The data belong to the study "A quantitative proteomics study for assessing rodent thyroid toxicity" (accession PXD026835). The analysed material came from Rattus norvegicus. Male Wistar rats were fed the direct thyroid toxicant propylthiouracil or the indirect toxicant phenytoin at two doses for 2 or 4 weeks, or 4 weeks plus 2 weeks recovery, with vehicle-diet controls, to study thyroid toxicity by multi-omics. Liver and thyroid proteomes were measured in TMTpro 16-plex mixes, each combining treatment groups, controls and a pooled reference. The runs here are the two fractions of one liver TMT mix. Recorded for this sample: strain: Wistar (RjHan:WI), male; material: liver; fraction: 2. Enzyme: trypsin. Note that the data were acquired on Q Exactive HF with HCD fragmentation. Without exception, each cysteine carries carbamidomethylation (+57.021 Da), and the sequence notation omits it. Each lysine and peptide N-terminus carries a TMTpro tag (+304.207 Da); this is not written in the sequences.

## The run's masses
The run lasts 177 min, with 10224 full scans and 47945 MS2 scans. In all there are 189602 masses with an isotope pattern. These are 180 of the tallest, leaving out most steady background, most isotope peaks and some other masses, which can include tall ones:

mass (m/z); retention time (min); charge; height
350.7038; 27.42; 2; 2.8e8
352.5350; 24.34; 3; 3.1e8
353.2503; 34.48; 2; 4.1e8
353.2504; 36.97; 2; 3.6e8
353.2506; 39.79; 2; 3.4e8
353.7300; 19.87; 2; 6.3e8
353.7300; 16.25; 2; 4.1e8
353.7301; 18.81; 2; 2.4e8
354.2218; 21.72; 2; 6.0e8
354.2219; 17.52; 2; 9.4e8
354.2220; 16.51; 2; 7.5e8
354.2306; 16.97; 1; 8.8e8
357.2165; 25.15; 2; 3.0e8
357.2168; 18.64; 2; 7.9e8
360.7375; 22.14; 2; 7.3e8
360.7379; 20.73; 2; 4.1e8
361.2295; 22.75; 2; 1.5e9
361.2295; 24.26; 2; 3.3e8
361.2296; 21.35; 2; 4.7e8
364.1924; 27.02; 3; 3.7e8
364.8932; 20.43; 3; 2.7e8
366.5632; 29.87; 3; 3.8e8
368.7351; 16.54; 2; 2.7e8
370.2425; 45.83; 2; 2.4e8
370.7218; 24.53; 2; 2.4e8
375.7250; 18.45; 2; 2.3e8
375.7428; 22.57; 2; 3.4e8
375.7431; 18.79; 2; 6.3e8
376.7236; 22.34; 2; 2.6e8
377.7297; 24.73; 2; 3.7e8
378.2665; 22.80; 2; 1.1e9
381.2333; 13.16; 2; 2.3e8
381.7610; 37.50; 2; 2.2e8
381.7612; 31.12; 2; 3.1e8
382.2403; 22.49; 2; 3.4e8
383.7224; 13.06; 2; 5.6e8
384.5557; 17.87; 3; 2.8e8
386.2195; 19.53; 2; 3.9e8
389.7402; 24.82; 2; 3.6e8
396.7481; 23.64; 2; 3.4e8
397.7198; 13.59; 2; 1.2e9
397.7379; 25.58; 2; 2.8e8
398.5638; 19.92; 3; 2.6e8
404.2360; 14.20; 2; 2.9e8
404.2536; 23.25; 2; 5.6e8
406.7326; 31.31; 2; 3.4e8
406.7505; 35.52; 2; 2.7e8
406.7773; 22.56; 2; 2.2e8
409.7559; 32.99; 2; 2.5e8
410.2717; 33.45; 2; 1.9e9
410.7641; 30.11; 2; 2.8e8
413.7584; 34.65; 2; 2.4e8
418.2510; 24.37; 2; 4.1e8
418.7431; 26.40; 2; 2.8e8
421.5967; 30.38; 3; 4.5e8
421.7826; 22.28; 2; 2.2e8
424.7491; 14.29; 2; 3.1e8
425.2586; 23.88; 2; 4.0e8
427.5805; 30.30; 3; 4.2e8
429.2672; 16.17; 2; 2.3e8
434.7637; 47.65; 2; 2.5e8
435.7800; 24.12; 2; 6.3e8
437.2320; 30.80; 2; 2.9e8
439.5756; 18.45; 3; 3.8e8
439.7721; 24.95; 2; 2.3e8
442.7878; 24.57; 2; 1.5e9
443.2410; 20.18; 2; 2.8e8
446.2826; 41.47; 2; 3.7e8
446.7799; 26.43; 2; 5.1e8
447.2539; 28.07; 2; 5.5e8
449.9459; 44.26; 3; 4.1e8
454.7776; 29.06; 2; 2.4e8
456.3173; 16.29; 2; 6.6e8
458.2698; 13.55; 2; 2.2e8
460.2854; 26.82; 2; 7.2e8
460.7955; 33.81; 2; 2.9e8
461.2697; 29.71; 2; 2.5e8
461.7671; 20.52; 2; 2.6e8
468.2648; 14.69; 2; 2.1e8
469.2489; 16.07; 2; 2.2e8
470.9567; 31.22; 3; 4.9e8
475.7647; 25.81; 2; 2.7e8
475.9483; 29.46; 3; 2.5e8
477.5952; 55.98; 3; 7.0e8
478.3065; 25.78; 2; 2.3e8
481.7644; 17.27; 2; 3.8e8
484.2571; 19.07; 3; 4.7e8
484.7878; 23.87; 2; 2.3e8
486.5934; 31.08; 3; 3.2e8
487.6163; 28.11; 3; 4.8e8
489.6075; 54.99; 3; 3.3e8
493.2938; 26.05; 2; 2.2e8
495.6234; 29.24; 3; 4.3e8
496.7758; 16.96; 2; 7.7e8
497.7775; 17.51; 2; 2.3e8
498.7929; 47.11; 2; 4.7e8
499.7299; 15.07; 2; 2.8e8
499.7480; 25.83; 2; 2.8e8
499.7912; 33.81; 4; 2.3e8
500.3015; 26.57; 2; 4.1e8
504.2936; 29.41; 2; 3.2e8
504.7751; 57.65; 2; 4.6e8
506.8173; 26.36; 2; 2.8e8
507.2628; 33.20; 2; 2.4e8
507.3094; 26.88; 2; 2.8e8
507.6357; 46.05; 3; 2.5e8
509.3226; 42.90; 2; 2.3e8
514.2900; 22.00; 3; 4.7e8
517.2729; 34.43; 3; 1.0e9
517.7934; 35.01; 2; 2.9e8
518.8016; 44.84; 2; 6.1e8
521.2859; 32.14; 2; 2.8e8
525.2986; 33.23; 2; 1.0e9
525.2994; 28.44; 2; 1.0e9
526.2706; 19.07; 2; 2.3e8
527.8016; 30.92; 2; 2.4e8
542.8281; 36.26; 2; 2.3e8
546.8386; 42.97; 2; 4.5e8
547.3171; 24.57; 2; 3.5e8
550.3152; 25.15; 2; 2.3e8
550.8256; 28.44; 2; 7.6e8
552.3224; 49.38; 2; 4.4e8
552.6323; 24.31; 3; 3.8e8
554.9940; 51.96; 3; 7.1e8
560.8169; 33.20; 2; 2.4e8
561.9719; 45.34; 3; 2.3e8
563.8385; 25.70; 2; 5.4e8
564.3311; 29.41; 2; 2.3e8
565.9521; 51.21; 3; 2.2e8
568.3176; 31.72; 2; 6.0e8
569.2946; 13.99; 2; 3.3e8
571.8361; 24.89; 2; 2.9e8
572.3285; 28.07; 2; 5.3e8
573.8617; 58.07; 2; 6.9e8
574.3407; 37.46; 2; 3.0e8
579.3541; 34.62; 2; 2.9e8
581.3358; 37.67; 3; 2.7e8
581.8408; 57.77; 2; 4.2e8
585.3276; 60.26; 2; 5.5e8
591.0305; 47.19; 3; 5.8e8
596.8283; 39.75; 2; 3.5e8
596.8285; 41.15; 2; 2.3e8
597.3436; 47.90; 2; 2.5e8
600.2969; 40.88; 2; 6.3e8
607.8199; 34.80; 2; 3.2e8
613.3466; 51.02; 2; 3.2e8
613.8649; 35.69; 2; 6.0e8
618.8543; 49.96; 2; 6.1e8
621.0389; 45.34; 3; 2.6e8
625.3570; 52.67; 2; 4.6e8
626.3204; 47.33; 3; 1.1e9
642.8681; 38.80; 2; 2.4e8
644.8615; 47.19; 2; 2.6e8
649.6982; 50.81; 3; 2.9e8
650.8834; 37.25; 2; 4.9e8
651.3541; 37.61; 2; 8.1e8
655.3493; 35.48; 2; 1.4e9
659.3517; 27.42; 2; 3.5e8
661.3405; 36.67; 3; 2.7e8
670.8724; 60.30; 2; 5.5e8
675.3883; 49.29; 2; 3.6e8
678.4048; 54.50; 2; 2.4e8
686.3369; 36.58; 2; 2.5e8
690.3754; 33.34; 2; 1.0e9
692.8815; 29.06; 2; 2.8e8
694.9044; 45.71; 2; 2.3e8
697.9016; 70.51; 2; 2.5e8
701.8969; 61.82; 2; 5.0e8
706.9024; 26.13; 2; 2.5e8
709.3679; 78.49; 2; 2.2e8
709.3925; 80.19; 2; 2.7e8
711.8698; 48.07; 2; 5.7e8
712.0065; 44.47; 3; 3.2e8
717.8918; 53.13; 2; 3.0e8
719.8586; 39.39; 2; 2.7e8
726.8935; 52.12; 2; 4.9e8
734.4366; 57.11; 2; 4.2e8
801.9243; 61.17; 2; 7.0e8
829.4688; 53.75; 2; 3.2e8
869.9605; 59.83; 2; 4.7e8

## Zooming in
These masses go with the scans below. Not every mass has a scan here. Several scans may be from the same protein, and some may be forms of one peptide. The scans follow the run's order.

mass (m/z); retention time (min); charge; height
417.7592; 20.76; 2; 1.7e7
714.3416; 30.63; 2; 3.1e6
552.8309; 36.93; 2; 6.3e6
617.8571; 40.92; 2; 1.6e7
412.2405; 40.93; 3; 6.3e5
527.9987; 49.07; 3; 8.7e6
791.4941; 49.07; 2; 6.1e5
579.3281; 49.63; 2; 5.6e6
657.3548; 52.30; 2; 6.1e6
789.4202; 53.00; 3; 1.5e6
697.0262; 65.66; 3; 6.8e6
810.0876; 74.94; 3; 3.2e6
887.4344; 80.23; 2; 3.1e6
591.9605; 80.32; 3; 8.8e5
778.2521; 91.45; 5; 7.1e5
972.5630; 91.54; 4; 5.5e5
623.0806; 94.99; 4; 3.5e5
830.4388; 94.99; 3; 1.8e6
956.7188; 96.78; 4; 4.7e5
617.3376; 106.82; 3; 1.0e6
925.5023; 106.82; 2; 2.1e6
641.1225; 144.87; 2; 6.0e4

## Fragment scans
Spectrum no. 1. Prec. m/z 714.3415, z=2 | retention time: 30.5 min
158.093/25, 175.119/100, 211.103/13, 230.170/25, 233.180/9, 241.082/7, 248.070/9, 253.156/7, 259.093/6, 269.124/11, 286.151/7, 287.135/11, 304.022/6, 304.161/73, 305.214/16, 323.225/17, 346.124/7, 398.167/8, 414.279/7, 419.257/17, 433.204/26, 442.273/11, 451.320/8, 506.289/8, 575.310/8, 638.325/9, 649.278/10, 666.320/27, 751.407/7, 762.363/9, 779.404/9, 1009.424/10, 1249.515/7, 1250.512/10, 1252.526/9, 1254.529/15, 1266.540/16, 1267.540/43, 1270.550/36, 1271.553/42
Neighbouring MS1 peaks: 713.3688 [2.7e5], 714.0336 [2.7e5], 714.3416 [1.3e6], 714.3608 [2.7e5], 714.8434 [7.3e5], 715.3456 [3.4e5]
Rank 1: NSCISEEER
Match confidence: 0.99
Other contenders: none found
Protein: IQ motif containing GTPase activating protein 2 (Iqgap2, A0A8I6AM38)
Marked peaks: {"y_1-NH3": 158.093, "y_1": 175.119, "internal EE-H2O": 241.082, "internal SC": 248.070, "internal EE": 259.093, "y_2-H2O": 286.151, "y_2-NH3": 287.135, "y_2": 304.161, "tag ion": 305.214, "internal SEE": 346.124, "b_1": 419.257, "y_3": 433.204, "b_2": 506.289, "a_3": 638.325, "y_5": 649.278, "b_3": 666.320, "a_4": 751.407, "y_6": 762.363, "b_4": 779.404, "y_8": 1009.424}

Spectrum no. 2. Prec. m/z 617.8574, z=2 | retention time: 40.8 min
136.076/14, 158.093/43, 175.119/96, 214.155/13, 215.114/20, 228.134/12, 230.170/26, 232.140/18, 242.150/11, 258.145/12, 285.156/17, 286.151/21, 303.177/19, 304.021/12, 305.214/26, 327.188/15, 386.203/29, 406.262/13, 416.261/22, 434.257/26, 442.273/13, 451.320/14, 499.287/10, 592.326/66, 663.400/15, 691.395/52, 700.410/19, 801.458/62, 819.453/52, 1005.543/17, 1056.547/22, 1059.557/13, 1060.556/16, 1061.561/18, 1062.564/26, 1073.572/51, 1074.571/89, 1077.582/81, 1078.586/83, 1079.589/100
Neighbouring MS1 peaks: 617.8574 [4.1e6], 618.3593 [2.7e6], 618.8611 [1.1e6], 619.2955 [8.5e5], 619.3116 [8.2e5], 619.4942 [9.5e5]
Rank 1: ETGVQIAGR
Match confidence: 0.99
Other contenders: none found
Protein: C-1-tetrahydrofolate synthase, cytoplasmic (Mthfd1, P27653)
Marked peaks: {"y_1-NH3": 158.093, "y_1": 175.119, "internal QI-CO": 214.155, "y_2-NH3": 215.114, "internal VQ": 228.134, "y_2": 232.140, "internal QI": 242.150, "internal TGV": 258.145, "internal GVQ": 285.156, "y_3-NH3": 286.151, "y_3": 303.177, "tag ion": 305.214, "internal TGVQ": 386.203, "a_1": 406.262, "y_4": 416.261, "b_1": 434.257, "b_3": 592.326, "a_4": 663.400, "b_4": 691.395, "y_7": 700.410, "y_8": 801.458, "b_5": 819.453}

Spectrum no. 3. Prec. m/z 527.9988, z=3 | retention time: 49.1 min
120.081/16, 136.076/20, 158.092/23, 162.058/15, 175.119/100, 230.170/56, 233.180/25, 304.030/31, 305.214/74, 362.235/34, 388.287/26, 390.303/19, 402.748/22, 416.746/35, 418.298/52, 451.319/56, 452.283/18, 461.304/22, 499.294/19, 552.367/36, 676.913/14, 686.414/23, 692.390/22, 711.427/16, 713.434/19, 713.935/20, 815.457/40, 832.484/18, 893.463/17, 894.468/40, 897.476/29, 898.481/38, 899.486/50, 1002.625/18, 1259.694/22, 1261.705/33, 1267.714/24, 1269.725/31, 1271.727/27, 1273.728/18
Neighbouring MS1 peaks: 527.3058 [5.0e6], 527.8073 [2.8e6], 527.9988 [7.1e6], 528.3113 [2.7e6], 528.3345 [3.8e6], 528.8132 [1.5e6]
Rank 1: LREEVVTK
Match confidence: 0.99
Other contenders: none found
Protein: IQ motif containing GTPase activating protein 2 (Iqgap2, A0A8I6AM38)
Marked peaks: {"tag ion": 305.214, "a_1": 390.303, "b_4²⁺": 416.746, "b_1": 418.298, "y_1": 451.319, "y_2": 552.367, "b_3-NH3": 686.414, "b_4-NH3": 815.457, "b_4": 832.484}

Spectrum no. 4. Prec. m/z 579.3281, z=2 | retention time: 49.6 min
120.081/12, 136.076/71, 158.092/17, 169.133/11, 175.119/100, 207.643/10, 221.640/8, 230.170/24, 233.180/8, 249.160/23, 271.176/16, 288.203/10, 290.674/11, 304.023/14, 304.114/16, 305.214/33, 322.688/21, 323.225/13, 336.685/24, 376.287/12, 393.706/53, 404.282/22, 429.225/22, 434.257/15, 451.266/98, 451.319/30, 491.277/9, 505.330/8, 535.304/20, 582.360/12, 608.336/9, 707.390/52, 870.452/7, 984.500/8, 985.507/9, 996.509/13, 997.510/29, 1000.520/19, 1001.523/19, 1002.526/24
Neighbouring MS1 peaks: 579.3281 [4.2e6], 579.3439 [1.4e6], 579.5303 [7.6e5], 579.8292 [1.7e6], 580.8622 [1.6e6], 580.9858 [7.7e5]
Rank 1: VTSDYIR
Match confidence: 0.99
Other contenders: none found
Protein: IQ motif containing GTPase activating protein 2 (Iqgap2, A0A8I6AM38)
Marked peaks: {"immonium Y": 136.076, "y_1-NH3": 158.092, "y_1": 175.119, "y_2-NH3": 271.176, "y_2": 288.203, "internal TSD": 304.114, "tag ion": 305.214, "a_1": 376.287, "b_1": 404.282, "y_3": 451.266, "b_2": 505.330, "b_4": 707.390, "b_5": 870.452}

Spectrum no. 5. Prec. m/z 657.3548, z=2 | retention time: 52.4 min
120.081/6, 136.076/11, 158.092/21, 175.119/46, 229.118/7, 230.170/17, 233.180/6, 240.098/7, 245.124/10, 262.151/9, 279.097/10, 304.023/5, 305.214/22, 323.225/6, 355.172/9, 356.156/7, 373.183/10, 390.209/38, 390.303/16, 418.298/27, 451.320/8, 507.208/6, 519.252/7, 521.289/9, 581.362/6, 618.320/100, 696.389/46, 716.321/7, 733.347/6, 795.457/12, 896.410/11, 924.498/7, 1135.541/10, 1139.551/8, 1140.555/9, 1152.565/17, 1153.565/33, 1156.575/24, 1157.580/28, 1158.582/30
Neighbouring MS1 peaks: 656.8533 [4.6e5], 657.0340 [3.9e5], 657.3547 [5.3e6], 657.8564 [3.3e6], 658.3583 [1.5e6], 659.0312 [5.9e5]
Rank 1: IYDVEQSR
Match confidence: 0.99
Other contenders: none found
Protein: IQ motif containing GTPase activating protein 2 (Iqgap2, A0A8I6AM38)
Marked peaks: {"immonium Y": 136.076, "y_1-NH3": 158.092, "y_1": 175.119, "internal VE": 229.118, "y_2-NH3": 245.124, "y_2": 262.151, "internal YD": 279.097, "tag ion": 305.214, "y_3-NH3": 373.183, "y_3": 390.209, "a_1": 390.303, "b_1": 418.298, "internal YDVE": 507.208, "y_4": 519.252, "b_2": 581.362, "y_5": 618.320, "b_3": 696.389, "y_6-NH3": 716.321, "y_6": 733.347, "b_4": 795.457, "y_7": 896.410, "b_5": 924.498}

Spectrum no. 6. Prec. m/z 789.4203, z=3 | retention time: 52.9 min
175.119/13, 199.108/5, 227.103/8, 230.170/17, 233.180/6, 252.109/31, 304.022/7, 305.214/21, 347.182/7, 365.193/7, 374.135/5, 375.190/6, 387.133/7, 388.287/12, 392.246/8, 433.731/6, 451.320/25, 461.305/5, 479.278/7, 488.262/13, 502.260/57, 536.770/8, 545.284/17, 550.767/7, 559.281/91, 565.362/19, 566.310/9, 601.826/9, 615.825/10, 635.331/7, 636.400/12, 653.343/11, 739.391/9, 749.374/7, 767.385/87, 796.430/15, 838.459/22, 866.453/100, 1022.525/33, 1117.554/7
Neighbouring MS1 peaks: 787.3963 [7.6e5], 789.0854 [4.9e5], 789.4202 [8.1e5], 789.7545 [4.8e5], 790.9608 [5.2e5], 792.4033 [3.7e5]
Rank 1: SSSSNVHNILPECANK at M+1
Match confidence: 0.99
Other contenders: none found
Protein: IQ motif containing GTPase activating protein 2 (Iqgap2, A0A8I6AM38)
Marked peaks: {"internal PE-CO": 199.108, "internal PE": 227.103, "internal HN": 252.109, "tag ion": 305.214, "internal HNI": 365.193, "internal PEC": 387.133, "b_1": 392.246, "y_1": 451.320, "b_2": 479.278, "b_7²⁺": 502.260, "b_8-NH3²⁺": 550.767, "b_8²⁺": 559.281, "y_2": 565.362, "b_3": 566.310, "b_9²⁺": 615.825, "b_4-H2O": 635.331, "y_3": 636.400, "b_4": 653.343, "a_5": 739.391, "b_5-H2O": 749.374, "b_5": 767.385, "y_4": 796.430, "a_6": 838.459, "b_6": 866.453, "y_6": 1022.525, "b_8": 1117.554}

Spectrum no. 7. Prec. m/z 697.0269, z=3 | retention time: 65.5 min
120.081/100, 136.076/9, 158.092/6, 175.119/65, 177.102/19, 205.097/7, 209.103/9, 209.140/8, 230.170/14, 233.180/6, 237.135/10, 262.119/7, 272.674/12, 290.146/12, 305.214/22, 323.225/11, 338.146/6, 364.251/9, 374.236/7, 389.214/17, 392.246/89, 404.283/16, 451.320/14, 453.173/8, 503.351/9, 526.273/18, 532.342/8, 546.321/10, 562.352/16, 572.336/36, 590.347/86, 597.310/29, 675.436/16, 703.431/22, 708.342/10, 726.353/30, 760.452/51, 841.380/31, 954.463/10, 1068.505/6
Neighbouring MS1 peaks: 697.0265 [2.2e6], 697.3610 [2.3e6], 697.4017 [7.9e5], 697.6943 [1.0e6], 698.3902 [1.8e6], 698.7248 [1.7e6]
Rank 1: SPTIGFNNLDEAHVDR
Match confidence: 0.99
Other contenders: none found
Protein: IQ motif containing GTPase activating protein 2 (Iqgap2, A0A8I6AM38)
Marked peaks: {"immonium F": 120.081, "y_1-NH3": 158.092, "y_1": 175.119, "internal GF-CO": 177.102, "internal GF": 205.097, "internal AH": 209.103, "internal HV-CO": 209.140, "internal HV": 237.135, "internal FN": 262.119, "y_2": 290.146, "tag ion": 305.214, "internal EAH": 338.146, "a_1": 364.251, "y_3": 389.214, "b_1": 392.246, "internal DEAH": 453.173, "y_4": 526.273, "a_3": 562.352, "b_3-H2O": 572.336, "b_3": 590.347, "y_5": 597.310, "a_4": 675.436, "b_4": 703.431, "y_6-H2O": 708.342, "y_6": 726.353, "b_5": 760.452, "y_7": 841.380, "y_8": 954.463, "y_9": 1068.505}

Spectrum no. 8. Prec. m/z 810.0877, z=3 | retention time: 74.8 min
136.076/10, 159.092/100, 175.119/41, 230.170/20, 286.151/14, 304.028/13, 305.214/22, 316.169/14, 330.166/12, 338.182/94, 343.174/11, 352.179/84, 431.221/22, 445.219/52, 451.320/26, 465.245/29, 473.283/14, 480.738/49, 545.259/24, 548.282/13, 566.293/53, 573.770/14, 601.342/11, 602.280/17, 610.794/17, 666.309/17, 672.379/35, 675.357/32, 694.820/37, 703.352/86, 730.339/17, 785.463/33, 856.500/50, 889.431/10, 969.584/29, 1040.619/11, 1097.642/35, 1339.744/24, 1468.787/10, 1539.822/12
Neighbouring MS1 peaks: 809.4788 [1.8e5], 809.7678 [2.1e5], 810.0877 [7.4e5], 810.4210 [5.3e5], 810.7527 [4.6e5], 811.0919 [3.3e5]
Rank 1: CTHWAEGGQGALALAQAVQR
Match confidence: 0.99
Other contenders: none found
Protein: C-1-tetrahydrofolate synthase, cytoplasmic (Mthfd1, P27653)
Marked peaks: {"immonium W": 159.092, "y_1": 175.119, "y_2-NH3": 286.151, "tag ion": 305.214, "b_3-H2O²⁺": 343.174, "b_3²⁺": 352.179, "b_4²⁺": 445.219, "b_1": 465.245, "y_4": 473.283, "b_5²⁺": 480.738, "b_6²⁺": 545.259, "b_2-H2O": 548.282, "b_2": 566.293, "b_7²⁺": 573.770, "y_5": 601.342, "b_8²⁺": 602.280, "b_9²⁺": 666.309, "y_6": 672.379, "a_3": 675.357, "b_10²⁺": 694.820, "b_3": 703.352, "b_11²⁺": 730.339, "y_7": 785.463, "y_8": 856.500, "b_4": 889.431, "y_9": 969.584, "y_10": 1040.619, "y_11": 1097.642, "y_14": 1339.744, "y_15": 1468.787, "y_16": 1539.822}

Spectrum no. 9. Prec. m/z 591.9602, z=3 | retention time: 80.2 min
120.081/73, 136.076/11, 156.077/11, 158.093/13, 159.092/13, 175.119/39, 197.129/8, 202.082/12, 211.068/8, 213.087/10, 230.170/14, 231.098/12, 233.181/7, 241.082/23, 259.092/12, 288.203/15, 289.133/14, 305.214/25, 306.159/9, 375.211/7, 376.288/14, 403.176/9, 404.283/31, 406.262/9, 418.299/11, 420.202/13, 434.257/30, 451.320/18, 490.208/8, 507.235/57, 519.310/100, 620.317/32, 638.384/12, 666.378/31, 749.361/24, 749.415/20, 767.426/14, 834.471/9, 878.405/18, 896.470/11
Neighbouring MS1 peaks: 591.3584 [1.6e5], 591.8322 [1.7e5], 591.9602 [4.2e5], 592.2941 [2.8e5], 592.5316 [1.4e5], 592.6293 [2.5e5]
Rank 1: VDFTEEEISNMR
Match confidence: 0.99
Other contenders: none found
Protein: IQ motif containing GTPase activating protein 2 (Iqgap2, A0A8I6AM38)
Marked peaks: {"immonium F": 120.081, "y_1-NH3": 158.093, "y_1": 175.119, "internal SN": 202.082, "internal TE-H2O": 213.087, "internal TE": 231.098, "internal EE-H2O": 241.082, "internal EE": 259.092, "y_2-NH3": 289.133, "tag ion": 305.214, "y_2": 306.159, "a_1": 376.288, "y_3-NH3": 403.176, "b_1": 404.283, "y_3": 420.202, "y_4-NH3": 490.208, "y_4": 507.235, "b_2": 519.310, "y_5": 620.317, "a_3": 638.384, "b_3": 666.378, "y_6": 749.361, "b_4-H2O": 749.415, "b_4": 767.426, "y_7": 878.405, "b_5": 896.470}

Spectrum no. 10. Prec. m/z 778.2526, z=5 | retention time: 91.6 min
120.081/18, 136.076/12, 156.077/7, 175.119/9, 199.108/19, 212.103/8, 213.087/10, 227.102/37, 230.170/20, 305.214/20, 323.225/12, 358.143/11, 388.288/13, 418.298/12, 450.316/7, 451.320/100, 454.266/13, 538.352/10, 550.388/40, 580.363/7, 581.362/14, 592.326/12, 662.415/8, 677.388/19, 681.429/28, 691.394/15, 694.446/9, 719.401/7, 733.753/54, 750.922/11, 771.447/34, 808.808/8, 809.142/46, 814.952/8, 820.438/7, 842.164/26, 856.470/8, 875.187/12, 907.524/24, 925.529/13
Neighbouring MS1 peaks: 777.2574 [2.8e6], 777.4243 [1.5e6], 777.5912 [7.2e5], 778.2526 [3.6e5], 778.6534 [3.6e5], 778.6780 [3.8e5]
Rank 1: TADLDKEVNKGDILVVATGQPEMVK
Match confidence: 0.99
Other contenders: none found
Protein: C-1-tetrahydrofolate synthase, cytoplasmic (Mthfd1, P27653)
Marked peaks: {"internal PE-CO": 199.108, "internal PE": 227.102, "tag ion": 305.214, "internal PEM": 358.143, "y_1": 451.320, "y_5²⁺": 454.266, "y_2": 550.388, "b_3": 592.326, "y_3": 681.429, "b_7²⁺": 691.394, "internal NKGD": 719.401, "b_12³⁺": 733.753, "b_13³⁺": 771.447, "b_14³⁺": 809.142, "b_5": 820.438, "b_15³⁺": 842.164, "b_16³⁺": 875.187, "y_5": 907.524}

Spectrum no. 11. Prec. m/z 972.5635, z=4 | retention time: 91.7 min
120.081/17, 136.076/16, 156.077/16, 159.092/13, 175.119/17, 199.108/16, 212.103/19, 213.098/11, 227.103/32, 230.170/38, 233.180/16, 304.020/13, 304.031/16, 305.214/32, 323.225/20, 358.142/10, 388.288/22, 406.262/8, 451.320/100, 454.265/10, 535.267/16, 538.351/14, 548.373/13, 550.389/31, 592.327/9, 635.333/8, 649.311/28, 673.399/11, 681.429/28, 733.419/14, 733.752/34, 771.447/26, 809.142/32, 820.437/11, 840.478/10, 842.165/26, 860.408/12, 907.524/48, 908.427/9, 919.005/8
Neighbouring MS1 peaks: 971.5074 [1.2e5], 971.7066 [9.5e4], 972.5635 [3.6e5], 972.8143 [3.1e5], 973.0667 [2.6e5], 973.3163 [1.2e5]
The same neutral mass as scan 10, at another charge and at about the same time. Shared peaks include that scan's b_13³⁺, b_14³⁺, b_15³⁺, y_1, y_2, y_3, y_5 and y_5²⁺.
Rank 1: TADLDKEVNKGDILVVATGQPEMVK
Match confidence: 0.90
Other contenders: none found
Protein: C-1-tetrahydrofolate synthase, cytoplasmic (Mthfd1, P27653)
Marked peaks: {"internal PE-CO": 199.108, "internal PE": 227.103, "tag ion": 305.214, "internal PEM": 358.142, "b_1": 406.262, "y_1": 451.320, "y_5²⁺": 454.265, "y_2": 550.389, "b_3": 592.327, "y_3": 681.429, "b_12³⁺": 733.752, "b_13³⁺": 771.447, "b_14³⁺": 809.142, "b_5": 820.437, "b_15³⁺": 842.165, "y_5": 907.524}

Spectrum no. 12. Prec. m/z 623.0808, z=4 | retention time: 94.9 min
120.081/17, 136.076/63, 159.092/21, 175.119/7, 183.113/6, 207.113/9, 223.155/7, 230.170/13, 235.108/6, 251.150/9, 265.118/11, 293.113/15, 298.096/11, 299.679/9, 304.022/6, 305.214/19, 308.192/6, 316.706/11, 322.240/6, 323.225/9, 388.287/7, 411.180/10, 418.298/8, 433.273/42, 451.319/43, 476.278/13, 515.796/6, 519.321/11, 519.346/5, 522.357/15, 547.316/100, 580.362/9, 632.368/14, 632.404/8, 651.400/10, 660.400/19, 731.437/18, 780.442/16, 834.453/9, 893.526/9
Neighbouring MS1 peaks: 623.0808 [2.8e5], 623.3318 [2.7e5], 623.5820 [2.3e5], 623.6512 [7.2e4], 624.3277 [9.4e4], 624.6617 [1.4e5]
Rank 1: QNIAYEYLCHLEEAK
Match confidence: 0.99
Other contenders: none found
Protein: IQ motif containing GTPase activating protein 2 (Iqgap2, A0A8I6AM38)
Marked peaks: {"immonium Y": 136.076, "internal AY-CO": 207.113, "internal HL-CO": 223.155, "internal AY": 235.108, "internal HL": 251.150, "internal YE-CO": 265.118, "internal YE": 293.113, "internal CH": 298.096, "tag ion": 305.214, "internal LCH": 411.180, "b_1": 433.273, "y_1": 451.319, "y_6²⁺": 515.796, "a_2": 519.321, "y_2": 522.357, "b_2": 547.316, "a_3": 632.404, "y_3": 651.400, "b_3": 660.400, "b_4": 731.437, "y_4": 780.442, "y_5": 893.526}

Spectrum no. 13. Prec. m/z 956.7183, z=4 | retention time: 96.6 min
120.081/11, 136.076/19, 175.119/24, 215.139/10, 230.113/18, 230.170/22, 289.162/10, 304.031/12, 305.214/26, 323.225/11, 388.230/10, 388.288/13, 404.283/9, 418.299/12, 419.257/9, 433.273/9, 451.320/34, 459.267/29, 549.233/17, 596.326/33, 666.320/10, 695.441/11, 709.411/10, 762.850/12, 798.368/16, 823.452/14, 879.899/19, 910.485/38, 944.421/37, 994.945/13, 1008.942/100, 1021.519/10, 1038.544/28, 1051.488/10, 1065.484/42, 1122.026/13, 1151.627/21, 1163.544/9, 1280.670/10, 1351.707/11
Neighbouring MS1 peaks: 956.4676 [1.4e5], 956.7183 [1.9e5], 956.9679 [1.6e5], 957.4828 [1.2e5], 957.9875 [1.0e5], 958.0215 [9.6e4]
Rank 1: NSCISEEERDAYEELLTQAEIQSNIHAVNR at M+1
Match confidence: 0.98
Other contenders: none found
Protein: IQ motif containing GTPase activating protein 2 (Iqgap2, A0A8I6AM38)
Marked peaks: {"immonium Y": 136.076, "y_1": 175.119, "internal LT": 215.139, "internal TQ": 230.113, "y_2": 289.162, "tag ion": 305.214, "y_3": 388.230, "b_1": 419.257, "y_4": 459.267, "y_5": 596.326, "b_3": 666.320, "y_6": 709.411, "b_10²⁺": 762.850, "b_11²⁺": 798.368, "y_7": 823.452, "b_12²⁺": 879.899, "y_8": 910.485, "b_13²⁺": 944.421, "b_14²⁺": 1008.942, "y_9-NH3": 1021.519, "y_9": 1038.544, "b_15²⁺": 1065.484, "b_16²⁺": 1122.026, "y_10": 1151.627, "b_17-H2O²⁺": 1163.544, "y_11": 1280.670, "y_12": 1351.707}

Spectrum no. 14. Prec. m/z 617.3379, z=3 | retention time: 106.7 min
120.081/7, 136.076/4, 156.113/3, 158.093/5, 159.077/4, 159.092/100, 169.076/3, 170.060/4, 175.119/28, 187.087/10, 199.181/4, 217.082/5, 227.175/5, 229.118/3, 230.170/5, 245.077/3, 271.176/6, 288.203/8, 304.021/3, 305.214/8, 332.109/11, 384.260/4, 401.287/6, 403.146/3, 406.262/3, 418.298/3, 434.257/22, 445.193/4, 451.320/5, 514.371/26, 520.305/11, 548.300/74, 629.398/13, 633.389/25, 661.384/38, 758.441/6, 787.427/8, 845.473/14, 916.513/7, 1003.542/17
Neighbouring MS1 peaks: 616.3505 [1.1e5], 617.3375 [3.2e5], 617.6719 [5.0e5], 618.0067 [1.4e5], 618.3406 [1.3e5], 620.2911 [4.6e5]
Rank 1: ENLWSASEDLLLR
Match confidence: 0.99
Other contenders: none found
Protein: IQ motif containing GTPase activating protein 2 (Iqgap2, A0A8I6AM38)
Marked peaks: {"y_1-NH3": 158.093, "internal SA": 159.077, "immonium W": 159.092, "y_1": 175.119, "internal LL-CO": 199.181, "internal SE": 217.082, "internal LL": 227.175, "internal DL": 229.118, "internal ED": 245.077, "y_2-NH3": 271.176, "y_2": 288.203, "tag ion": 305.214, "internal SED": 332.109, "y_3-NH3": 384.260, "y_3": 401.287, "internal ASED": 403.146, "a_1": 406.262, "b_1": 434.257, "internal SEDL": 445.193, "y_4": 514.371, "a_2": 520.305, "b_2": 548.300, "y_5": 629.398, "a_3": 633.389, "b_3": 661.384, "y_6": 758.441, "y_7": 845.473, "y_8": 916.513, "y_9": 1003.542}

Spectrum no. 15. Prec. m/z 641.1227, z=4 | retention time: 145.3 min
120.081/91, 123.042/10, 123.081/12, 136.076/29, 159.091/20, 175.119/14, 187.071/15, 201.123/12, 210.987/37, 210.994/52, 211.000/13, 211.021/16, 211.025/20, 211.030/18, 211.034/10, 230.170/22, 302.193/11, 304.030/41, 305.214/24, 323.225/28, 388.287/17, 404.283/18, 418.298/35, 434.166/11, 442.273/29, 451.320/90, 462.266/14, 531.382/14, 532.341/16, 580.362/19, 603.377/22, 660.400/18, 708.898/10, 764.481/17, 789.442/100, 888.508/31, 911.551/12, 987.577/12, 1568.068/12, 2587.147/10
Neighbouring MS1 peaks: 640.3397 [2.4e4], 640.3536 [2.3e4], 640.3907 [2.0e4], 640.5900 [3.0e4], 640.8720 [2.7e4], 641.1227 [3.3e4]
Rank 1: no reliable match

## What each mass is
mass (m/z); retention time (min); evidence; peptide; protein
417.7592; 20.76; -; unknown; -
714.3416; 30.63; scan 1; NSCISEEER; Iqgap2
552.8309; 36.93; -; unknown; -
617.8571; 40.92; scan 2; ETGVQIAGR; Mthfd1
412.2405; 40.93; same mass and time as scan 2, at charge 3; ETGVQIAGR; Mthfd1
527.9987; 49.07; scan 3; LREEVVTK; Iqgap2
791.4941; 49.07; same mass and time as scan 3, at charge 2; LREEVVTK; Iqgap2
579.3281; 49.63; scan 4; VTSDYIR; Iqgap2
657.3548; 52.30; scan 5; IYDVEQSR; Iqgap2
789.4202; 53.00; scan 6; SSSSNVHNILPECANK at M+1; Iqgap2
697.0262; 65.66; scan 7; SPTIGFNNLDEAHVDR; Iqgap2
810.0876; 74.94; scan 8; CTHWAEGGQGALALAQAVQR; Mthfd1
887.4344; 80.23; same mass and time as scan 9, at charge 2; VDFTEEEISNMR; Iqgap2
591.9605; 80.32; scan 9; VDFTEEEISNMR; Iqgap2
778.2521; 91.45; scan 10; TADLDKEVNKGDILVVATGQPEMVK; Mthfd1
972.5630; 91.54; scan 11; TADLDKEVNKGDILVVATGQPEMVK; Mthfd1
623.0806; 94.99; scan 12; QNIAYEYLCHLEEAK; Iqgap2
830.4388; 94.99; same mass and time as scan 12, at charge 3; QNIAYEYLCHLEEAK; Iqgap2
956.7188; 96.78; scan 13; NSCISEEERDAYEELLTQAEIQSNIHAVNR at M+1; Iqgap2
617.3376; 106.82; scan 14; ENLWSASEDLLLR; Iqgap2
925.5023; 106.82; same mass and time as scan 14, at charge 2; ENLWSASEDLLLR; Iqgap2
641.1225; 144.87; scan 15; unknown; -

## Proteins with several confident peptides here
- Scans 1, 3, 4, 5, 6, 7, 9, 12, 13 and 14: 10 peptides of IQ motif containing GTPase activating protein 2 (Iqgap2, A0A8I6AM38). These scans cover residues 34-48, 92-99, 172-183, 274-303, 396-411, 563-578, 647-666 and 807-814 of its 1575 residues.
- Scans 2, 8, 10 and 11: 3 peptides of C-1-tetrahydrofolate synthase, cytoplasmic (Mthfd1, P27653). These scans cover residues 158-166, 199-223 and 785-804 of its 935 residues.